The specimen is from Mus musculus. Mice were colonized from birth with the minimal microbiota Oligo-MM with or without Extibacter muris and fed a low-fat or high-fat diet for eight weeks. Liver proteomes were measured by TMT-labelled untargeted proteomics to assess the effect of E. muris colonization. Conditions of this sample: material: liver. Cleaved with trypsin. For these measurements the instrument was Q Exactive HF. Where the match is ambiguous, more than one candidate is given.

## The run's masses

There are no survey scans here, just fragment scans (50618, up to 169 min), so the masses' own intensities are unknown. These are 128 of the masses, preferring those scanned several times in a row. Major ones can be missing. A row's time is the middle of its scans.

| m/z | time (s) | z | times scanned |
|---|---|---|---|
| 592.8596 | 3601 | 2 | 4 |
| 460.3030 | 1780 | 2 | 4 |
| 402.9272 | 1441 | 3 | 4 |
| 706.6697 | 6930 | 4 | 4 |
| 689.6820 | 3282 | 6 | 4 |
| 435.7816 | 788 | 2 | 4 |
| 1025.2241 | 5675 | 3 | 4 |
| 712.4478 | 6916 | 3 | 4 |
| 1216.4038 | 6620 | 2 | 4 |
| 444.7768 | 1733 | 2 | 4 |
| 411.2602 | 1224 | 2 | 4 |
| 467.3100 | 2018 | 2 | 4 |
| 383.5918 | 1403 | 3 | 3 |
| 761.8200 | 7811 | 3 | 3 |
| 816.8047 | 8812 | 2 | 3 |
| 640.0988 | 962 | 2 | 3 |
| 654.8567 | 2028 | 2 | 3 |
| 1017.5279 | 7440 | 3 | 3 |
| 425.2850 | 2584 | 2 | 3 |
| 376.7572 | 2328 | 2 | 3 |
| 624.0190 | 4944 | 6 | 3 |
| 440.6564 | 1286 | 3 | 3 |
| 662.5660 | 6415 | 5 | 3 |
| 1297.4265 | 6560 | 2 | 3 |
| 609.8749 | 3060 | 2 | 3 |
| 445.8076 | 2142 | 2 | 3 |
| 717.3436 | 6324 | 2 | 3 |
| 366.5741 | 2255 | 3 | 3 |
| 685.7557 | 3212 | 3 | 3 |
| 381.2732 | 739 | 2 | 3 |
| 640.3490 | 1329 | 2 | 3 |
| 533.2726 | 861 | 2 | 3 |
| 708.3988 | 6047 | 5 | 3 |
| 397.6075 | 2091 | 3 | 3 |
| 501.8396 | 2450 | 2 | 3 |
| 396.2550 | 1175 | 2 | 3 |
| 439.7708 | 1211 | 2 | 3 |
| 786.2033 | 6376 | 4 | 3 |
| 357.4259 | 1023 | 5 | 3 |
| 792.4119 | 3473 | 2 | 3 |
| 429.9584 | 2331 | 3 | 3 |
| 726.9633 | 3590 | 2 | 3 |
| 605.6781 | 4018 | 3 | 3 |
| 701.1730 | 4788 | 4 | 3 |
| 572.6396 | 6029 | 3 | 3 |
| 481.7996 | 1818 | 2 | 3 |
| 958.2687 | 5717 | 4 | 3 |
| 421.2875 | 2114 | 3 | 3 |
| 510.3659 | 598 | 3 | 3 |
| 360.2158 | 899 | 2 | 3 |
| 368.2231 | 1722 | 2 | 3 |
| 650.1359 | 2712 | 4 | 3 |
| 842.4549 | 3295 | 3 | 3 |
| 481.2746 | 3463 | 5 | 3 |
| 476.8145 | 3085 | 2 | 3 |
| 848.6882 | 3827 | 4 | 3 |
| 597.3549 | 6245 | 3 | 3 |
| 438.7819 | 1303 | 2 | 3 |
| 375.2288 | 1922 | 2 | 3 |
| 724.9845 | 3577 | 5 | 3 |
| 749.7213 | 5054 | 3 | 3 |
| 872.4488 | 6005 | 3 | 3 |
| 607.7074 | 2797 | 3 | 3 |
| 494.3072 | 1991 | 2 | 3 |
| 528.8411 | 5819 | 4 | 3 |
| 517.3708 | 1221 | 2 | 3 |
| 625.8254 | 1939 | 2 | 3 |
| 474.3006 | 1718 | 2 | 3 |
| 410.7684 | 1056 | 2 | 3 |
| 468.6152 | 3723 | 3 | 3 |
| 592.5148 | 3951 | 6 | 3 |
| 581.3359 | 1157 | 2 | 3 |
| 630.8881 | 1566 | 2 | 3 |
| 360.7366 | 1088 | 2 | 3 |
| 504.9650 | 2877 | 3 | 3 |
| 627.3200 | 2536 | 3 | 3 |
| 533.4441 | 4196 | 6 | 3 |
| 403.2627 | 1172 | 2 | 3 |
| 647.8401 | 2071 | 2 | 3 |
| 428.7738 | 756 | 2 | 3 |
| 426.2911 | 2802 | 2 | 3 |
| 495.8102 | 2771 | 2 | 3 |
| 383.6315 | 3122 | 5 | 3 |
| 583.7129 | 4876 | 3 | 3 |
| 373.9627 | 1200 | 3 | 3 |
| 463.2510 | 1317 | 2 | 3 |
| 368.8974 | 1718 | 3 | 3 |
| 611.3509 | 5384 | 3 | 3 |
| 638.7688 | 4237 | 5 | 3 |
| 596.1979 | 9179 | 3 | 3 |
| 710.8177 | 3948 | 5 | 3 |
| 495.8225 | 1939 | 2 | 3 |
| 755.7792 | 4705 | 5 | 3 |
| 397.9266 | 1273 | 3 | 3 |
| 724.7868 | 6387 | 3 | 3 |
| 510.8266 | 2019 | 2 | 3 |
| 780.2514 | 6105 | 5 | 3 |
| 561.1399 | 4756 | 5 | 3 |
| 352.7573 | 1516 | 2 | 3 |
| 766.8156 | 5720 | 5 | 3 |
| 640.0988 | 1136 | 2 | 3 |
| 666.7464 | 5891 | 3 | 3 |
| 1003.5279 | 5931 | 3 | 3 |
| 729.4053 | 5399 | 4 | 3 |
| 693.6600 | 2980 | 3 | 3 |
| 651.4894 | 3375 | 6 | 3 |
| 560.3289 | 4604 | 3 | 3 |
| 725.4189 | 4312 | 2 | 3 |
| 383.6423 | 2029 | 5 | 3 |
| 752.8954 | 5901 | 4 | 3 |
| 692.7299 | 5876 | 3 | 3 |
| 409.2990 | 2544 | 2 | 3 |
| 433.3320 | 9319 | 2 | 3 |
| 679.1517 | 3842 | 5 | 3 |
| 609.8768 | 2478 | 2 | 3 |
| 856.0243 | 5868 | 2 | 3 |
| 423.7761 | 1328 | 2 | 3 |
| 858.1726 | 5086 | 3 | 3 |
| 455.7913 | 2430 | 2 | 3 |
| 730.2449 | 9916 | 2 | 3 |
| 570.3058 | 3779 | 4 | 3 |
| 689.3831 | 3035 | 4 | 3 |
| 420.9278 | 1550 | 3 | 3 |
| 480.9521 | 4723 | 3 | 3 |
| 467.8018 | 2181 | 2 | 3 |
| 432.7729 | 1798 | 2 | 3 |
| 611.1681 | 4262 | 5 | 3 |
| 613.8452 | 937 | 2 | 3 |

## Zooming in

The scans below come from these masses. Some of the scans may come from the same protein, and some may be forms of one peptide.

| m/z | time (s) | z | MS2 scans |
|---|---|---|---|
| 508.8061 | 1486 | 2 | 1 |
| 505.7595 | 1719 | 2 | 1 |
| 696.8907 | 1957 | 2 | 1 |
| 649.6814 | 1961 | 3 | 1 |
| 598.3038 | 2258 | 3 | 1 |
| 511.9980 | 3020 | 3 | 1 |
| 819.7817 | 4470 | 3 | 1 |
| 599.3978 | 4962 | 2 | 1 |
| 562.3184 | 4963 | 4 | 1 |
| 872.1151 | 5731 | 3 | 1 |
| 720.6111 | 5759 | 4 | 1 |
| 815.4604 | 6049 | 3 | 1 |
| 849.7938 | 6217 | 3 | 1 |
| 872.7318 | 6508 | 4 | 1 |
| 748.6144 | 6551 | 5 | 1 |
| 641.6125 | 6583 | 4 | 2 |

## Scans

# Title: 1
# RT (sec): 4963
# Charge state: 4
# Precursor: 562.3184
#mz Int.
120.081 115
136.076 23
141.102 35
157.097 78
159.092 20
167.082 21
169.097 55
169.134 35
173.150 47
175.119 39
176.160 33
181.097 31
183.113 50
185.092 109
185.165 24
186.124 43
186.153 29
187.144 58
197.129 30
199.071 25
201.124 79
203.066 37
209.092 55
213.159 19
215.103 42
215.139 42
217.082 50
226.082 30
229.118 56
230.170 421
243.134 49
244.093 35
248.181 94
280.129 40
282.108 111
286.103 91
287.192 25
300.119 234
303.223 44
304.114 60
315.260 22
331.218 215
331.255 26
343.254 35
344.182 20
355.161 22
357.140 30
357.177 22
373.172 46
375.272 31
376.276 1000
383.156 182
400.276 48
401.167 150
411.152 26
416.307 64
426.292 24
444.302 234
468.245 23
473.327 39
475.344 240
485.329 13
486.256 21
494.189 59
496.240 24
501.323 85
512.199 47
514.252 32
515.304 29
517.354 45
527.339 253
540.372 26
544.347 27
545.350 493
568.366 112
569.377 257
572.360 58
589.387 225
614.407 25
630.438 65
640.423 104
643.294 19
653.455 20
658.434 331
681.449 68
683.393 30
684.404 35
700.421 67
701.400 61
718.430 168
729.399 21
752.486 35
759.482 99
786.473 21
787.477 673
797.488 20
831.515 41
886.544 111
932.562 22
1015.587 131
Ions assigned:
  157.10 internal PS-CO
  167.08 internal PS-H2O
  185.09 internal PS
  187.14 internal IT-CO
  197.13 internal IT-H2O
  199.07 internal DT-H2O
  201.12 internal EV-CO
  203.07 internal SD
  215.14 internal IT
  217.08 internal DT
  226.08 internal EN-H2O
  229.12 internal EV
  230.17 tag ion
  243.13 internal LE
  244.09 internal EN
  282.11 internal PSD-H2O
  286.10 internal SDT-H2O
  300.12 internal PSD
  303.22 a1
  304.11 internal SDT
  331.22 b1
  344.18 internal TLE
  357.18 internal IEN
  376.28 y1
  401.17 internal PSDT
  416.31 a2
  426.29 b2-H2O
  444.30 b2
  475.34 y2
  514.25 internal PSDTI
  517.35 a3
  527.34 b3-H2O
  545.35 b3
  572.36 y3-NH3
  589.39 y3
  630.44 a4
  640.42 b4-H2O
  643.29 internal PSDTIE
  658.43 b4
  700.42 y4-H2O
  701.40 y4-NH3
  718.43 y4
  759.48 a5
  787.48 b5
  831.52 y5
  886.54 b6
  932.56 y6
  1015.59 b7
Hits:
1. (tmt)-TITLEVEPSDTIENVK(tmt) - 99%

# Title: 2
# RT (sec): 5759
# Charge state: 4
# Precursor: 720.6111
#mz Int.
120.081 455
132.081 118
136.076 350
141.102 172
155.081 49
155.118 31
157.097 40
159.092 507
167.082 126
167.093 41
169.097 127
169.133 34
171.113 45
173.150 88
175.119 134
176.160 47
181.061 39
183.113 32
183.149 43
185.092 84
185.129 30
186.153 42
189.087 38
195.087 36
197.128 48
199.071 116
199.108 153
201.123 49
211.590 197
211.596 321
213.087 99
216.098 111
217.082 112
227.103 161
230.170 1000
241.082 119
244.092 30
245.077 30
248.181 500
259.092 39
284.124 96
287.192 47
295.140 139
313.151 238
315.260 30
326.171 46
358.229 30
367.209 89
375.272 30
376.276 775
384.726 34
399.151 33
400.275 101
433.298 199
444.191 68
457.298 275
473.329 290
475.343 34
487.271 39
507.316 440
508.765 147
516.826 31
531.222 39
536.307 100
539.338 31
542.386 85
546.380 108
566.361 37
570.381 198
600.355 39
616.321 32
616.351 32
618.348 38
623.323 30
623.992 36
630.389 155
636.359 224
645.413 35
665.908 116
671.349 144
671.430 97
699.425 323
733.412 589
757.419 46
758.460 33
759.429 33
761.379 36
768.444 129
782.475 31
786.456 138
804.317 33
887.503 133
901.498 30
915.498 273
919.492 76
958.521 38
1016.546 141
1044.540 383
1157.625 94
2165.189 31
Ions assigned:
  159.09 Imm-W
  230.17 tag ion
  287.19 b1
  295.14 internal PSQ-H2O
  313.15 internal PSQ
  367.21 y4^2
  376.28 y1
  400.28 b2
  444.19 internal PSQM
  457.30 b3
  507.32 y2
  531.22 internal PSQMS
  542.39 a4
  570.38 b4
  618.35 y3-H2O
  636.36 y3
  671.43 a5
  699.43 b5
  733.41 y4
  758.46 a6
  768.44 b6-H2O
  786.46 b6
  887.50 a7
  915.50 b7
  919.49 y5
  1016.55 a8
  1044.54 b8
  1157.63 b9
Hits:
1. (tmt)-GLGLESEELPSQMSSADWPEMK(tmt) - 99%

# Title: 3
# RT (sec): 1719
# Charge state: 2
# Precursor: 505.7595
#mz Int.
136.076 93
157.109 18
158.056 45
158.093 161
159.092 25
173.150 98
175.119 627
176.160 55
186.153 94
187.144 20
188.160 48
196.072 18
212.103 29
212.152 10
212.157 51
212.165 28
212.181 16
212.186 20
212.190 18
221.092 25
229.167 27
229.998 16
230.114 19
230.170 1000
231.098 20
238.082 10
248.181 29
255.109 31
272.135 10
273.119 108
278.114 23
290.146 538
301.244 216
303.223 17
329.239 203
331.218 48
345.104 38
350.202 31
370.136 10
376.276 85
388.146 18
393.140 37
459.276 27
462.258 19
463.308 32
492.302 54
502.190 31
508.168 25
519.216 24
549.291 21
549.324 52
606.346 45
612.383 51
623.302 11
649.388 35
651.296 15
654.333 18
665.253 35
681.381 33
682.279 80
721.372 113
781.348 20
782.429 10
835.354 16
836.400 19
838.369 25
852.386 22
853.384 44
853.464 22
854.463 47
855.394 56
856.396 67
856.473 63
Ions assigned:
  136.08 Imm-Y
  157.11 y1-H2O
  158.09 y1-NH3
  175.12 y1
  221.09 internal YG
  230.17 tag ion
  272.14 y2-H2O
  273.12 y2-NH3
  278.11 internal YGG
  290.15 y2
  301.24 a1
  329.24 b1
  345.10 internal GGDD
  388.15 y3-NH3
  393.14 internal YGGD
  492.30 b2
  502.19 y5-NH3
  519.22 y5
  549.32 b3
  606.35 b4
  665.25 y6-NH3
  682.28 y6
  721.37 b5
  836.40 b6
Hits:
1. (tmt)-VYGGDDR - 99%

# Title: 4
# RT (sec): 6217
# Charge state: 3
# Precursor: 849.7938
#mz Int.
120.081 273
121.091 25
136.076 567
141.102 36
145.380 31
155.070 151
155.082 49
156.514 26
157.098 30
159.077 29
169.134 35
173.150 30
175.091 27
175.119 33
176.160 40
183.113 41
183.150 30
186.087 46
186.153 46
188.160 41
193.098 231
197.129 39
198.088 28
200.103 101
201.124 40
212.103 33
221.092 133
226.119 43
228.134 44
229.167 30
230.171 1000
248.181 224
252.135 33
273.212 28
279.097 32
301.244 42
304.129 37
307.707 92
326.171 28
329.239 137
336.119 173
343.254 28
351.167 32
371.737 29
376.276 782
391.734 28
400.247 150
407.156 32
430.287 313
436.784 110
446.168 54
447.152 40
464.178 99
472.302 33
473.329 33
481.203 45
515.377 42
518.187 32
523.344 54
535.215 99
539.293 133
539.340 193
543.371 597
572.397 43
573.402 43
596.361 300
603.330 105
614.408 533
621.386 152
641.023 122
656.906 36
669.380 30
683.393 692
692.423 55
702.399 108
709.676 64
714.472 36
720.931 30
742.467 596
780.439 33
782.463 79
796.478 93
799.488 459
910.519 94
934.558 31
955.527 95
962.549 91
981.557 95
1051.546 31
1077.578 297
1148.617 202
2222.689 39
Ions assigned:
  136.08 Imm-Y
  183.11 internal LS-H2O
  186.09 internal QG
  193.10 internal GY-CO
  200.10 internal AQ
  201.12 internal LS
  221.09 internal GY
  228.13 internal NI
  230.17 tag ion
  279.10 internal YD
  301.24 a1
  329.24 b1
  336.12 internal GYD
  376.28 y1
  407.16 internal GYDA
  430.29 b2
  464.18 internal QGYD
  515.38 a3
  539.34 y2
  543.37 b3
  596.36 y3
  614.41 b4
  683.39 y4
  714.47 a5
  742.47 b5
  782.46 b6-NH3
  796.48 y5
  799.49 b6
  910.52 y6
  934.56 a7
  962.55 b7
  981.56 y7
  1077.58 b8
  1148.62 b9
Hits:
1. (tmt)-VTIAQGYDALSSMANISGYK(tmt) - 90%

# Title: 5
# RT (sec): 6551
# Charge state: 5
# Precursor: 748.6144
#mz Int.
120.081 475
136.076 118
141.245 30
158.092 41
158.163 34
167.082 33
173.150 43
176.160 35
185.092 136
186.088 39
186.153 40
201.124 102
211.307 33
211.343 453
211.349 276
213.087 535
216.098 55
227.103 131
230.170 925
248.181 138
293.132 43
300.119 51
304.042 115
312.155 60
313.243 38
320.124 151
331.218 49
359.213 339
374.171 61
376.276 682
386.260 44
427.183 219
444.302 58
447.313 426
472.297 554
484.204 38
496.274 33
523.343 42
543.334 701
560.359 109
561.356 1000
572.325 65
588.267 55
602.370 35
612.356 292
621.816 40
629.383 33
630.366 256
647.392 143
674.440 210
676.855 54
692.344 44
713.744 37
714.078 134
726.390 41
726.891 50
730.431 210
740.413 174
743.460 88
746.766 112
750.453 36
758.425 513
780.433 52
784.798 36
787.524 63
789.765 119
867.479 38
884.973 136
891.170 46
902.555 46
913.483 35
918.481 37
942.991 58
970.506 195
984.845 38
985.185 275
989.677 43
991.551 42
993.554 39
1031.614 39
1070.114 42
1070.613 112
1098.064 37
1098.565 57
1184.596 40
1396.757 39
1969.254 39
Ions assigned:
  120.08 Imm-F
  158.09 internal NA-CO
  185.09 internal PD-CO
  186.09 internal NA
  201.12 internal SL
  213.09 internal PD
  216.10 internal SQ
  230.17 tag ion
  312.16 internal PDV
  320.12 internal DGF
  331.22 a1
  359.21 b1
  376.28 y1
  427.18 internal PDVD
  444.30 a2
  447.31 y2
  472.30 b2
  484.20 internal PDVDG
  543.33 b3
  561.36 y3
  602.37 a4
  612.36 b4-H2O
  630.37 b4
  674.44 y4
  713.74 y16^3
  730.43 a5
  740.41 b5-H2O
  746.77 y17^3
  758.43 b5
  787.52 y5
  902.56 y6
  970.51 b7
  1070.11 y16^2
  1184.60 b9
  1396.76 y10
Hits:
1. (tmt)-ELASQPDVDGFLVGGASLK(tmt)PEFVDIINAK(tmt) and a sodium ion in place of a proton (+21.982 Da), position not fixed by the fragments - 90%

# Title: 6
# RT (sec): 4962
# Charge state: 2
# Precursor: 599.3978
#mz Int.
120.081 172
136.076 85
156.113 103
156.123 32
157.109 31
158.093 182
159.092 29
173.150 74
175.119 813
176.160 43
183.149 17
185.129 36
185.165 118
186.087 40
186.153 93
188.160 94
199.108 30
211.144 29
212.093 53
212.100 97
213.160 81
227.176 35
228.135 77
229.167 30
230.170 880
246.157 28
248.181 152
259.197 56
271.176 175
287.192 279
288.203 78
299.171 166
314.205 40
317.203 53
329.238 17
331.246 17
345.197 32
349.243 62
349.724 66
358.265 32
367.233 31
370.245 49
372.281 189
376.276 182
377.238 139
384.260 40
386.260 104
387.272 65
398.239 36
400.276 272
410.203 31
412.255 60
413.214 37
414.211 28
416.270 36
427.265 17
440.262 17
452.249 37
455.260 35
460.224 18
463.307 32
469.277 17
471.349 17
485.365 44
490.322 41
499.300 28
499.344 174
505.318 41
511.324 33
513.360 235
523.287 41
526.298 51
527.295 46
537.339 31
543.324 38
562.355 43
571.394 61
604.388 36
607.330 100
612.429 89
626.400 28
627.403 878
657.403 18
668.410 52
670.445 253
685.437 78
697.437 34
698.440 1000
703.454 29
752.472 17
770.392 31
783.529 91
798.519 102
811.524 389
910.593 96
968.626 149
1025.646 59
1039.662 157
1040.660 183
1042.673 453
Ions assigned:
  157.11 y1-H2O
  158.09 y1-NH3
  175.12 y1
  185.13 internal AI
  185.17 internal IV-CO
  186.09 internal NA
  213.16 internal IV
  227.18 internal LL
  228.14 internal LN
  230.17 tag ion
  259.20 a1
  271.18 y2-NH3
  287.19 b1
  288.20 y2
  299.17 internal LNA
  370.25 y3-NH3
  372.28 a2
  387.27 y3
  398.24 internal NAIV
  400.28 b2
  412.26 internal LLNA
  485.37 a3
  513.36 b3
  571.39 y5
  627.40 b4
  668.41 y6-NH3
  670.45 a5
  685.44 y6
  698.44 b5
  783.53 a6
  798.52 y7
  811.52 b6
  910.59 b7
Hits:
1. (tmt)-GLLNAIVIR - 99%

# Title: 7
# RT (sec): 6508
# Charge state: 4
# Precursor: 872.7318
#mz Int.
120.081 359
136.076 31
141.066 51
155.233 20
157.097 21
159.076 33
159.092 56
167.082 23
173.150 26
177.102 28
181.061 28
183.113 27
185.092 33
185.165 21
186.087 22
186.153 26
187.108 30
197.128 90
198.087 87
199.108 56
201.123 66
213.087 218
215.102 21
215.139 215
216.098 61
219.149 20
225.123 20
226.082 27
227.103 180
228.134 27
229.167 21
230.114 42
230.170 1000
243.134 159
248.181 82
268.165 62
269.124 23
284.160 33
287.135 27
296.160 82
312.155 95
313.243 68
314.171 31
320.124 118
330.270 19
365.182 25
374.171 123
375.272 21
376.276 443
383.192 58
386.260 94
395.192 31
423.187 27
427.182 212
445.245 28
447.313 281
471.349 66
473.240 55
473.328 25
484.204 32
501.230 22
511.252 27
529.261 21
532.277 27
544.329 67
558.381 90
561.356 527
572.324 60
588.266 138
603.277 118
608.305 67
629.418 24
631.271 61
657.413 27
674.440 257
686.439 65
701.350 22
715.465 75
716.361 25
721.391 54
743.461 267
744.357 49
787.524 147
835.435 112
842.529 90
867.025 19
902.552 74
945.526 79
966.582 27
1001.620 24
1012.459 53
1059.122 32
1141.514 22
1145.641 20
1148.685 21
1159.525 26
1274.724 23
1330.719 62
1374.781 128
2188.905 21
Relative to scan 5, the neutral mass is about 251.14 Da lighter. The peaks in common include that scan's y1, y2, y3, y4, y5 and y6.
Ions assigned:
  120.08 Imm-F
  186.09 internal GGA
  198.09 internal GAS-H2O
  215.14 a2
  216.10 internal GAS
  225.12 b2-H2O
  230.17 tag ion
  243.13 b2
  269.12 internal ASQ-H2O
  287.14 internal ASQ
  296.16 b3-H2O
  312.16 internal PDV
  314.17 b3
  320.12 internal DGF
  374.17 internal PEF
  376.28 y1
  383.19 b4-H2O
  427.18 internal PDVD
  447.31 y2
  473.24 internal PEFV
  484.20 internal PDVDG
  511.25 b5-H2O
  529.26 b5
  544.33 y3-NH3
  558.38 internal SLK(tmt)
  561.36 y3
  588.27 internal PEFVD
  608.31 b6-H2O
  629.42 internal ASLK(tmt)
  631.27 internal PDVDGF
  657.41 y4-NH3
  674.44 y4
  701.35 internal PEFVDI
  787.52 y5
  902.55 y6
  966.58 y13^2
  1001.62 y7
  1012.46 b10
  1059.12 y16^2
  1141.51 b11-H2O
  1148.69 y8
  1159.53 b11
  1374.78 y10
Hits:
1. ELASQPDVDGFLVGGASLK(tmt)PEFVDIINAK(tmt) - 99%

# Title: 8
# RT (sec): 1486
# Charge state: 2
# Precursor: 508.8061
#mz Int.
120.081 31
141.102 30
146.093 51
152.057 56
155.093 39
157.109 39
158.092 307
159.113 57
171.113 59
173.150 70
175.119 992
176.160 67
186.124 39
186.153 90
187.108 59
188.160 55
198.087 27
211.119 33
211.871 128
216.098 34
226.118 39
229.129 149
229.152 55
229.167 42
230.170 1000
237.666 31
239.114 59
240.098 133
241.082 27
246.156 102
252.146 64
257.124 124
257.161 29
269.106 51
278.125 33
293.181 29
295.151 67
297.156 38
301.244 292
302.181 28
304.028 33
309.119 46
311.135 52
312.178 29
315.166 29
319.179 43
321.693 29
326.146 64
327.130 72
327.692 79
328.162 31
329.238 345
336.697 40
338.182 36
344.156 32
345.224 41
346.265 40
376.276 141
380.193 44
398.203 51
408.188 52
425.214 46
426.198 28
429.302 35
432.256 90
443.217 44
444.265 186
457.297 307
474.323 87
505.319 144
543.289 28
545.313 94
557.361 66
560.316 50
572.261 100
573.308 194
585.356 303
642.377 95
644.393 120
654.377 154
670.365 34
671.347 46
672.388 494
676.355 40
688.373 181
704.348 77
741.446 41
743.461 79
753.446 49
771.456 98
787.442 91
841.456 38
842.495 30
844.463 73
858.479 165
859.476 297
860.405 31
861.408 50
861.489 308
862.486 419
Ions assigned:
  157.11 y1-H2O
  158.09 y1-NH3
  175.12 y1
  229.13 y2-NH3
  230.17 tag ion
  246.16 y2
  297.16 internal QSV-H2O
  301.24 a1
  315.17 internal QSV
  326.15 internal QQS-H2O
  329.24 b1
  344.16 internal QQS
  345.22 y3
  429.30 a2
  432.26 y4
  457.30 b2
  543.29 y5-NH3
  557.36 a3
  560.32 y5
  585.36 b3
  644.39 a4
  654.38 b4-H2O
  670.37 y6-H2O
  671.35 y6-NH3
  672.39 b4
  688.37 y6
  743.46 a5
  753.45 b5-H2O
  771.46 b5
  842.50 b6
Hits:
1. (tmt)-VQQSVAR - 99%

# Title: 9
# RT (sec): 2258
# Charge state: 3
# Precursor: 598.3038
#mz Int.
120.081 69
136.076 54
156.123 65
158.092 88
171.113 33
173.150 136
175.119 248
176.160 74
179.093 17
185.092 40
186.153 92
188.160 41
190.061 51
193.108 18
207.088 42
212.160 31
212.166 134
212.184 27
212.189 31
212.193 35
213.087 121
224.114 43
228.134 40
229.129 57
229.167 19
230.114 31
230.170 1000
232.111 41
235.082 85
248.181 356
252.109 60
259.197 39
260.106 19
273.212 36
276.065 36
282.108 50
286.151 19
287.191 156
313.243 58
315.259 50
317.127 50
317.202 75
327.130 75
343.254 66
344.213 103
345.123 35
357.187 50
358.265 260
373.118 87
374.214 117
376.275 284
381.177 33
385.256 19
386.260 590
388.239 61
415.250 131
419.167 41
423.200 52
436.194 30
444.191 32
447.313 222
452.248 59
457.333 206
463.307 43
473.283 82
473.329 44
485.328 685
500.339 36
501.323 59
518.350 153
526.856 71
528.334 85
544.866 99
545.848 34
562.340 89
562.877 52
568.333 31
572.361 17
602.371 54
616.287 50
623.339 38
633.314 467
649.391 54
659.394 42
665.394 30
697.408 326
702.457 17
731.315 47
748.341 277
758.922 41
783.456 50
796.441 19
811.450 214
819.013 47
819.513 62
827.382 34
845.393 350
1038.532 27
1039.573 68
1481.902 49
Ions assigned:
  158.09 y1-NH3
  175.12 y1
  185.09 internal PD-CO
  213.09 internal PD
  224.11 internal NH-CO
  228.13 internal VGA
  229.13 y2-NH3
  230.17 tag ion
  232.11 internal C(cam)V-CO
  252.11 internal NH
  259.20 a1
  260.11 internal C(cam)V
  276.07 internal N(deam)C(cam)
  287.19 b1
  317.13 internal C(cam)VG
  327.13 internal PDN
  357.19 y4-NH3
  358.27 a2
  373.12 internal PN(deam)C(cam)
  374.21 y4
  386.26 b2
  423.20 y8^2
  457.33 a3
  473.28 y5
  485.33 b3
  616.29 y6-NH3
  633.31 y6
  697.41 b5
  731.32 y7-NH3
  748.34 y7
  783.46 a6
  811.45 b6
  845.39 y8
Hits:
1. (tmt)-GVVPDNHPN(deam)C(cam)VGAAR - 99%

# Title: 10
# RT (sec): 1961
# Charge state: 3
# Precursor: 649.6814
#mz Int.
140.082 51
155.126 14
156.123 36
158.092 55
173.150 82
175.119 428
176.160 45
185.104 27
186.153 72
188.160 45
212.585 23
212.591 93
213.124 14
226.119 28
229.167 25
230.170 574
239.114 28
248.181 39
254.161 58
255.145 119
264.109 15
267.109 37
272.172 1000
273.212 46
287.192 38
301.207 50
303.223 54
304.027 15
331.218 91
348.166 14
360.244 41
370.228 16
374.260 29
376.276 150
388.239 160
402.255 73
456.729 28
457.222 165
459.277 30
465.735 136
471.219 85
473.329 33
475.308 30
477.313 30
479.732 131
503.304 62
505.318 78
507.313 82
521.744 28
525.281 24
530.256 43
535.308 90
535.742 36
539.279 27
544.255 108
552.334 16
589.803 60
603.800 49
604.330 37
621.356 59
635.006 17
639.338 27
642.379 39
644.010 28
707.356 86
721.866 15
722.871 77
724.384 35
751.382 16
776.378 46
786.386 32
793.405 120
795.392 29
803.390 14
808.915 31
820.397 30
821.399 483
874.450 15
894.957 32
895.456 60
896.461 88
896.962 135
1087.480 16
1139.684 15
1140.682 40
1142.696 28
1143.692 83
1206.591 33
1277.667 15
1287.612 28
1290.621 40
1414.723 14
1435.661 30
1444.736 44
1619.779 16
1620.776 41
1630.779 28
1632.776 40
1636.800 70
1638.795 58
Ions assigned:
  230.17 tag ion
  303.22 a1
  331.22 b1
  374.26 a2
  376.28 y1
  402.26 b2
  475.31 a3
  503.30 b3
  505.32 y2
  642.38 y3
  644.01 parent-NH3^3
  721.87 b11^2
  722.87 y10^2
  786.39 b12^2
  808.92 y12^2
  1206.59 b9
  1444.74 y10
Hits:
1. (tmt)-TATPQQAQEVHEK(tmt) with a sodium ion in place of a proton (+21.982 Da) (unlocalised) - 40%
2. something unlisted - 60%

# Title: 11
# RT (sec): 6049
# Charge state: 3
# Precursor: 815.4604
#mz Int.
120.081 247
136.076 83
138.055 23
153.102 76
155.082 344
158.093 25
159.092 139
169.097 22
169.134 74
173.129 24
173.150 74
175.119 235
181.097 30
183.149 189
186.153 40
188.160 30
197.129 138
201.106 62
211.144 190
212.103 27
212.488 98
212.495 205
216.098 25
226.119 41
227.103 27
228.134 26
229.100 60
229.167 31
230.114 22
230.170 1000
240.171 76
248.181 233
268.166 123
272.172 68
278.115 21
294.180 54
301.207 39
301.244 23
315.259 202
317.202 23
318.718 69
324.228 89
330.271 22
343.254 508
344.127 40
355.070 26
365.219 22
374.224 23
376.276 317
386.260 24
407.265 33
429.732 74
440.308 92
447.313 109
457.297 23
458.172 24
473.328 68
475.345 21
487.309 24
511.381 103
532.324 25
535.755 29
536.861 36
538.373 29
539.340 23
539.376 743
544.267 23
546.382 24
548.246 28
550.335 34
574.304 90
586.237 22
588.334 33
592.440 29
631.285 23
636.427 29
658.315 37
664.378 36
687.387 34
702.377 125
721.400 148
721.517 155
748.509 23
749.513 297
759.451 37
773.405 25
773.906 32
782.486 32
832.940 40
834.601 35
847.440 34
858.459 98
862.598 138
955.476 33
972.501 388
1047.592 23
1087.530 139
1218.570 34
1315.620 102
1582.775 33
Ions assigned:
  136.08 Imm-Y
  158.09 y1-NH3
  175.12 y1
  230.17 tag ion
  268.17 internal LPG
  294.18 internal PVP
  315.26 a1
  324.23 internal PIL
  343.25 b1
  344.13 internal PMN(deam)
  365.22 internal PGLP
  407.27 internal PVPI
  429.73 y7^2
  440.31 b2
  458.17 internal PMN(deam)N
  511.38 a3
  532.32 y4-H2O
  535.76 y9-NH3^2
  539.38 b3
  544.27 y9^2
  550.34 y4
  636.43 b4
  658.32 y11^2
  664.38 y5
  721.40 y6
  721.52 a5
  749.51 b5
  834.60 a6
  858.46 y7
  862.60 b6
  955.48 y8-NH3
  972.50 y8
  1087.53 y9
  1218.57 y10
  1315.62 y11
  1582.78 y14
Hits:
1. (tmt)-IPVPILPGLPMN(deam)NHGNYIVR - 98%

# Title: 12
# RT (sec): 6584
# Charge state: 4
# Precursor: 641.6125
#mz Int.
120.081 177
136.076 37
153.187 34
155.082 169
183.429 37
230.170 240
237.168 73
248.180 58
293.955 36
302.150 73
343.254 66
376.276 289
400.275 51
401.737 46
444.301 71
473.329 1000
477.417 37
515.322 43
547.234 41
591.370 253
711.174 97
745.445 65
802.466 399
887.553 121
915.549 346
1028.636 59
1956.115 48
Ions assigned:
  120.08 Imm-F
  155.08 internal PG
  230.17 tag ion
  237.17 y2^2
  302.15 internal FPG
  343.25 b1
  376.28 y1
  444.30 b2
  473.33 y2
  547.23 internal PGFMN
  591.37 b3
  745.45 b5
  802.47 b6
  887.55 a7
  915.55 b7
  1028.64 b8
Hits:
1. (tmt)-LTFPGGLLIGC(cam)SPGFMNVPK(tmt) - 90%

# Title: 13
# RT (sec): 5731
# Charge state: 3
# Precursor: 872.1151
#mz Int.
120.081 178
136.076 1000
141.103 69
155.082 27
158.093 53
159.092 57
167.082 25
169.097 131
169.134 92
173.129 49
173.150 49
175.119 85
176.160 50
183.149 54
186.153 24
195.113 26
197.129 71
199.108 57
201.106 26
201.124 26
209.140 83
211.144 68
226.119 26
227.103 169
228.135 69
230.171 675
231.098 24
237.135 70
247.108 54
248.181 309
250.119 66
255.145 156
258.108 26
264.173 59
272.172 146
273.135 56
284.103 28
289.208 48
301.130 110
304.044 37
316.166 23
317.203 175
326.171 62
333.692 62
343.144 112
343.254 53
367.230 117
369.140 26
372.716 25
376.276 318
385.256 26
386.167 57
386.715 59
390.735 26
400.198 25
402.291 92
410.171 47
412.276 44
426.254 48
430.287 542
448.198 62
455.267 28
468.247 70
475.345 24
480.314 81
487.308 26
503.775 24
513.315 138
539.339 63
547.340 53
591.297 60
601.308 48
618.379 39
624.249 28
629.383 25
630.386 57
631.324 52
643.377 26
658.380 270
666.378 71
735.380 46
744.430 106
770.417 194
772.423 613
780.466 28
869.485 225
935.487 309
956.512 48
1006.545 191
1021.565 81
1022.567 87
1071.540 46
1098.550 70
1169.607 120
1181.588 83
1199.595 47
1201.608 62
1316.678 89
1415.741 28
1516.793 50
Ions assigned:
  120.08 Imm-F
  136.08 Imm-Y
  158.09 y1-NH3
  173.13 internal TV-CO
  175.12 y1
  183.15 internal LP-CO
  201.12 internal TV
  209.14 internal HV-CO
  211.14 internal LP
  228.14 internal VQ
  230.17 tag ion
  237.14 internal HV
  255.15 y2-NH3
  258.11 internal QE
  272.17 y2
  273.14 internal YH-CO
  289.21 a1
  301.13 internal YH
  317.20 b1
  343.14 internal PMN
  385.26 y3
  386.17 internal QEQ
  400.20 internal YHV
  402.29 a2
  412.28 b2-H2O
  430.29 b2
  448.20 internal FYH
  468.25 internal EQLP
  503.78 y8^2
  513.32 y4
  630.39 a4
  658.38 b4
  744.43 a5
  770.42 y6
  772.42 b5
  869.49 y7
  935.49 b6
  1006.55 y8
  1098.55 b7
  1169.61 y9
  1181.59 b8-H2O
  1199.60 b8
  1316.68 y10
  1415.74 y11
  1516.79 y12
Hits:
1. (tmt)-SLPMNYYTVFYHVQEQLPR - 99%

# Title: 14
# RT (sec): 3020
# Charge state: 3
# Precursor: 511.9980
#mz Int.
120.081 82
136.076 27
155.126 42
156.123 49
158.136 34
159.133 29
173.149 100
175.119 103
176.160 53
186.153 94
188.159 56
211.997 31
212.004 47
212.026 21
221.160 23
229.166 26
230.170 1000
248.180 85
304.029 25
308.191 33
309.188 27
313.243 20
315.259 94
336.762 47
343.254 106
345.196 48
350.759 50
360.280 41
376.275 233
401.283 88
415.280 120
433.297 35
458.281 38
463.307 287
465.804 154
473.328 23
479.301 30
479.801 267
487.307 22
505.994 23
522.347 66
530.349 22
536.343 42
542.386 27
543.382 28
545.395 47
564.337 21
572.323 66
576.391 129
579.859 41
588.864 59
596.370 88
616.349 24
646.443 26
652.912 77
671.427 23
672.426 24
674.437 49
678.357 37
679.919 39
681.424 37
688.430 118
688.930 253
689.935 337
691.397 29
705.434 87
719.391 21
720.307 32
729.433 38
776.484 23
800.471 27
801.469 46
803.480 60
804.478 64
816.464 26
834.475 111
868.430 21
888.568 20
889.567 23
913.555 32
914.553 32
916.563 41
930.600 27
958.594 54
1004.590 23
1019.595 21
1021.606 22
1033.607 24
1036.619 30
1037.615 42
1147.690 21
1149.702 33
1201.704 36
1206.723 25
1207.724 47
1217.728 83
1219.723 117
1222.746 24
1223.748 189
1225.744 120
Ions assigned:
  230.17 tag ion
  315.26 a1
  343.25 b1
  350.76 b2^2
  376.28 y1
  415.28 b3^2
  463.31 y2
  479.80 b4^2
  505.99 parent-H2O^3
  536.34 b5^2
  576.39 y3
  579.86 b6^2
  596.37 y6^2
  616.35 internal K(tmt)EE
  705.43 y4
  729.43 internal K(tmt)EEI
  816.46 y5-H2O
  834.48 y5
  930.60 a4
  958.59 b4
Hits:
1. (tmt)-LK(tmt)EEISK(tmt) - 90%

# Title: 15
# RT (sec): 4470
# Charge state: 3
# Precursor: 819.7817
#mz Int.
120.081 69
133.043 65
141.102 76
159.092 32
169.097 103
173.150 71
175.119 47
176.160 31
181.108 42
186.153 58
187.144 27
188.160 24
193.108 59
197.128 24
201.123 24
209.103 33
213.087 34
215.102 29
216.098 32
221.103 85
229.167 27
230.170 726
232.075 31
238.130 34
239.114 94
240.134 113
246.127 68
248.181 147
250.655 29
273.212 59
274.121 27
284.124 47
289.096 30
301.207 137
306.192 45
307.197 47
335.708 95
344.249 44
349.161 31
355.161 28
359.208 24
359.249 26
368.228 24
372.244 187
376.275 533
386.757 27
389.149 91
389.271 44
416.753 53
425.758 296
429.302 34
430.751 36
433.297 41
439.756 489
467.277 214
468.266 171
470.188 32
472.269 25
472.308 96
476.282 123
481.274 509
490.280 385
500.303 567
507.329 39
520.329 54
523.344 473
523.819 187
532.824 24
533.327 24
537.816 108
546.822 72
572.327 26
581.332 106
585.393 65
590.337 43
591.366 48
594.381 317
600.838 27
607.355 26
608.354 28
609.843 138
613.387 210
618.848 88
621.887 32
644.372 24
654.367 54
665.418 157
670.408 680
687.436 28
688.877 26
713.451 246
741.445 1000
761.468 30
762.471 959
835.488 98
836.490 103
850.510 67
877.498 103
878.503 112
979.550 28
Ions assigned:
  120.08 Imm-F
  133.04 Imm-C(cam)
  141.10 internal PA-CO
  169.10 internal PA
  181.11 internal AH-CO
  201.12 internal LS
  209.10 internal AH
  213.09 internal DP
  216.10 internal SGA
  221.10 internal HT-H2O
  230.17 tag ion
  232.08 internal AC(cam)
  239.11 internal HT
  240.13 internal PAA
  246.13 internal C(cam)L-CO
  273.21 a1
  274.12 internal C(cam)L
  284.12 internal DPA
  289.10 internal GAC(cam)
  301.21 b1
  344.25 a2
  355.16 internal DPAA
  359.25 y1-NH3
  372.24 b2
  376.28 y1
  389.15 internal C(cam)LD
  430.75 b7-H2O^2
  439.76 b7^2
  472.31 a3
  481.27 b8-H2O^2
  490.28 b8^2
  500.30 b3
  523.34 y2
  537.82 b9-H2O^2
  546.82 b9^2
  581.33 b10-H2O^2
  585.39 a4
  590.34 b10^2
  594.38 y3
  609.84 b11-H2O^2
  613.39 b4
  618.85 b11^2
  654.37 b12^2
  665.42 y4
  670.41 b5
  713.45 a6
  741.45 b6
  762.47 y5
  850.51 a7
  877.50 y6
  878.50 b7
  979.55 b8
Hits:
1. (tmt)-AAQIGAHTLSGAC(cam)LDPAAFK(tmt) - 99%

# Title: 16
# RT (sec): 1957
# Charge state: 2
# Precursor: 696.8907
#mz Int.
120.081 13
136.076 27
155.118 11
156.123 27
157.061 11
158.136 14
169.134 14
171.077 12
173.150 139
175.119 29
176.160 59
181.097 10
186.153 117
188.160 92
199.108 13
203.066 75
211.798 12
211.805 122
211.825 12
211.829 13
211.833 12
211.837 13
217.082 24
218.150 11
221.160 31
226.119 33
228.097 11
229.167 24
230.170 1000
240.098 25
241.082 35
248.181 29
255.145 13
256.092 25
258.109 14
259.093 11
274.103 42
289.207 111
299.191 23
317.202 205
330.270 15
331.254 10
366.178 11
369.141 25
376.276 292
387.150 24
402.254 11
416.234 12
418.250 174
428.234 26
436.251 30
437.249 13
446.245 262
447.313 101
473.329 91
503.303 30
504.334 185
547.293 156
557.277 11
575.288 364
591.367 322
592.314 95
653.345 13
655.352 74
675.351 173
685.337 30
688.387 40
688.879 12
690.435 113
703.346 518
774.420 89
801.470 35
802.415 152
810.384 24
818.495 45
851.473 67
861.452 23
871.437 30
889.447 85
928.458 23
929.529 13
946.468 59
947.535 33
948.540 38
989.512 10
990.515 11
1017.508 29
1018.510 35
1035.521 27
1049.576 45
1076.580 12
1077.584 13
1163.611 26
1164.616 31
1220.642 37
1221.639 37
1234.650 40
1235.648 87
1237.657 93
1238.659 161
Ions assigned:
  230.17 tag ion
  240.10 internal EQ-H2O
  241.08 internal EE-H2O
  258.11 internal EQ
  259.09 internal EE
  289.21 a1
  317.20 b1
  369.14 internal EEQ-H2O
  376.28 y1
  387.15 internal EEQ
  418.25 a2
  428.23 b2-H2O
  446.25 b2
  447.31 y2
  504.33 y3
  547.29 a3
  557.28 b3-H2O
  575.29 b3
  591.37 y4
  675.35 a4
  685.34 b4-H2O
  690.44 y5
  703.35 b4
  774.42 a5
  801.47 y6-NH3
  802.42 b5
  818.50 y6
  861.45 a6
  871.44 b6-H2O
  889.45 b6
  928.46 b7-H2O
  929.53 y7-H2O
  946.47 b7
  947.54 y7
  948.54 y7 iso1
  989.51 a8
  990.52 a8 iso1
  1017.51 b8
  1018.51 b8 iso1
  1076.58 y8
  1077.58 y8 iso1
Hits:
1. (tmt)-SEEQVSGAK(tmt) - 99%

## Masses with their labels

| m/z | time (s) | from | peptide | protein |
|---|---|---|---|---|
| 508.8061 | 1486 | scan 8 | (tmt)-VQQSVAR | Plpbp |
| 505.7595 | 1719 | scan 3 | (tmt)-VYGGDDR | Hagh |
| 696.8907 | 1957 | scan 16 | (tmt)-SEEQVSGAK(tmt) | Hacl1 |
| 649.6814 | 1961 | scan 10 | (tmt)-TATPQQAQEVHEK(tmt) + a sodium ion in place of a proton (+21.982 Da) (site open) (only a guess) | Tpi1, if the peptide is right |
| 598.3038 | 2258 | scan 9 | (tmt)-GVVPDNHPN(deam)C(cam)VGAAR | Hacl1 |
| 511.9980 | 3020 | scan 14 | (tmt)-LK(tmt)EEISK(tmt) | Hspa9 |
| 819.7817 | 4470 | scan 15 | (tmt)-AAQIGAHTLSGAC(cam)LDPAAFK(tmt) | Etfdh |
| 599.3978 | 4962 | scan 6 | (tmt)-GLLNAIVIR | Oat |
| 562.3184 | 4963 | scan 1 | (tmt)-TITLEVEPSDTIENVK(tmt) | Rps27a (or a close relative) |
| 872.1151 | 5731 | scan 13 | (tmt)-SLPMNYYTVFYHVQEQLPR | Hacl1 |
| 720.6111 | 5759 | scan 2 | (tmt)-GLGLESEELPSQMSSADWPEMK(tmt) | Amacr |
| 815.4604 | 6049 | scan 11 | (tmt)-IPVPILPGLPMN(deam)NHGNYIVR | Etfdh |
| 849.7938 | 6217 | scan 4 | (tmt)-VTIAQGYDALSSMANISGYK(tmt) | Nnt |
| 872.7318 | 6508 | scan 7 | ELASQPDVDGFLVGGASLK(tmt)PEFVDIINAK(tmt) | Tpi1 |
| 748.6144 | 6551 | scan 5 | (tmt)-ELASQPDVDGFLVGGASLK(tmt)PEFVDIINAK(tmt) with a sodium ion in place of a proton (+21.982 Da); the site is not settled | Tpi1 |
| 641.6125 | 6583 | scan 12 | (tmt)-LTFPGGLLIGC(cam)SPGFMNVPK(tmt) | Etfdh |

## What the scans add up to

- Scans 9, 13 and 16: 3 peptides of 2-hydroxyacyl-CoA lyase 1 (Hacl1, Q9QXE0). These scans cover residues 13-21, 255-269 and 375-393 of its 581 residues.
- Scans 11, 12 and 15: 3 peptides of Electron transfer flavoprotein-ubiquinone oxidoreductase, mitochondrial (Etfdh, Q921G7). These scans cover residues 105-124, 155-174 and 376-395 of its 616 residues.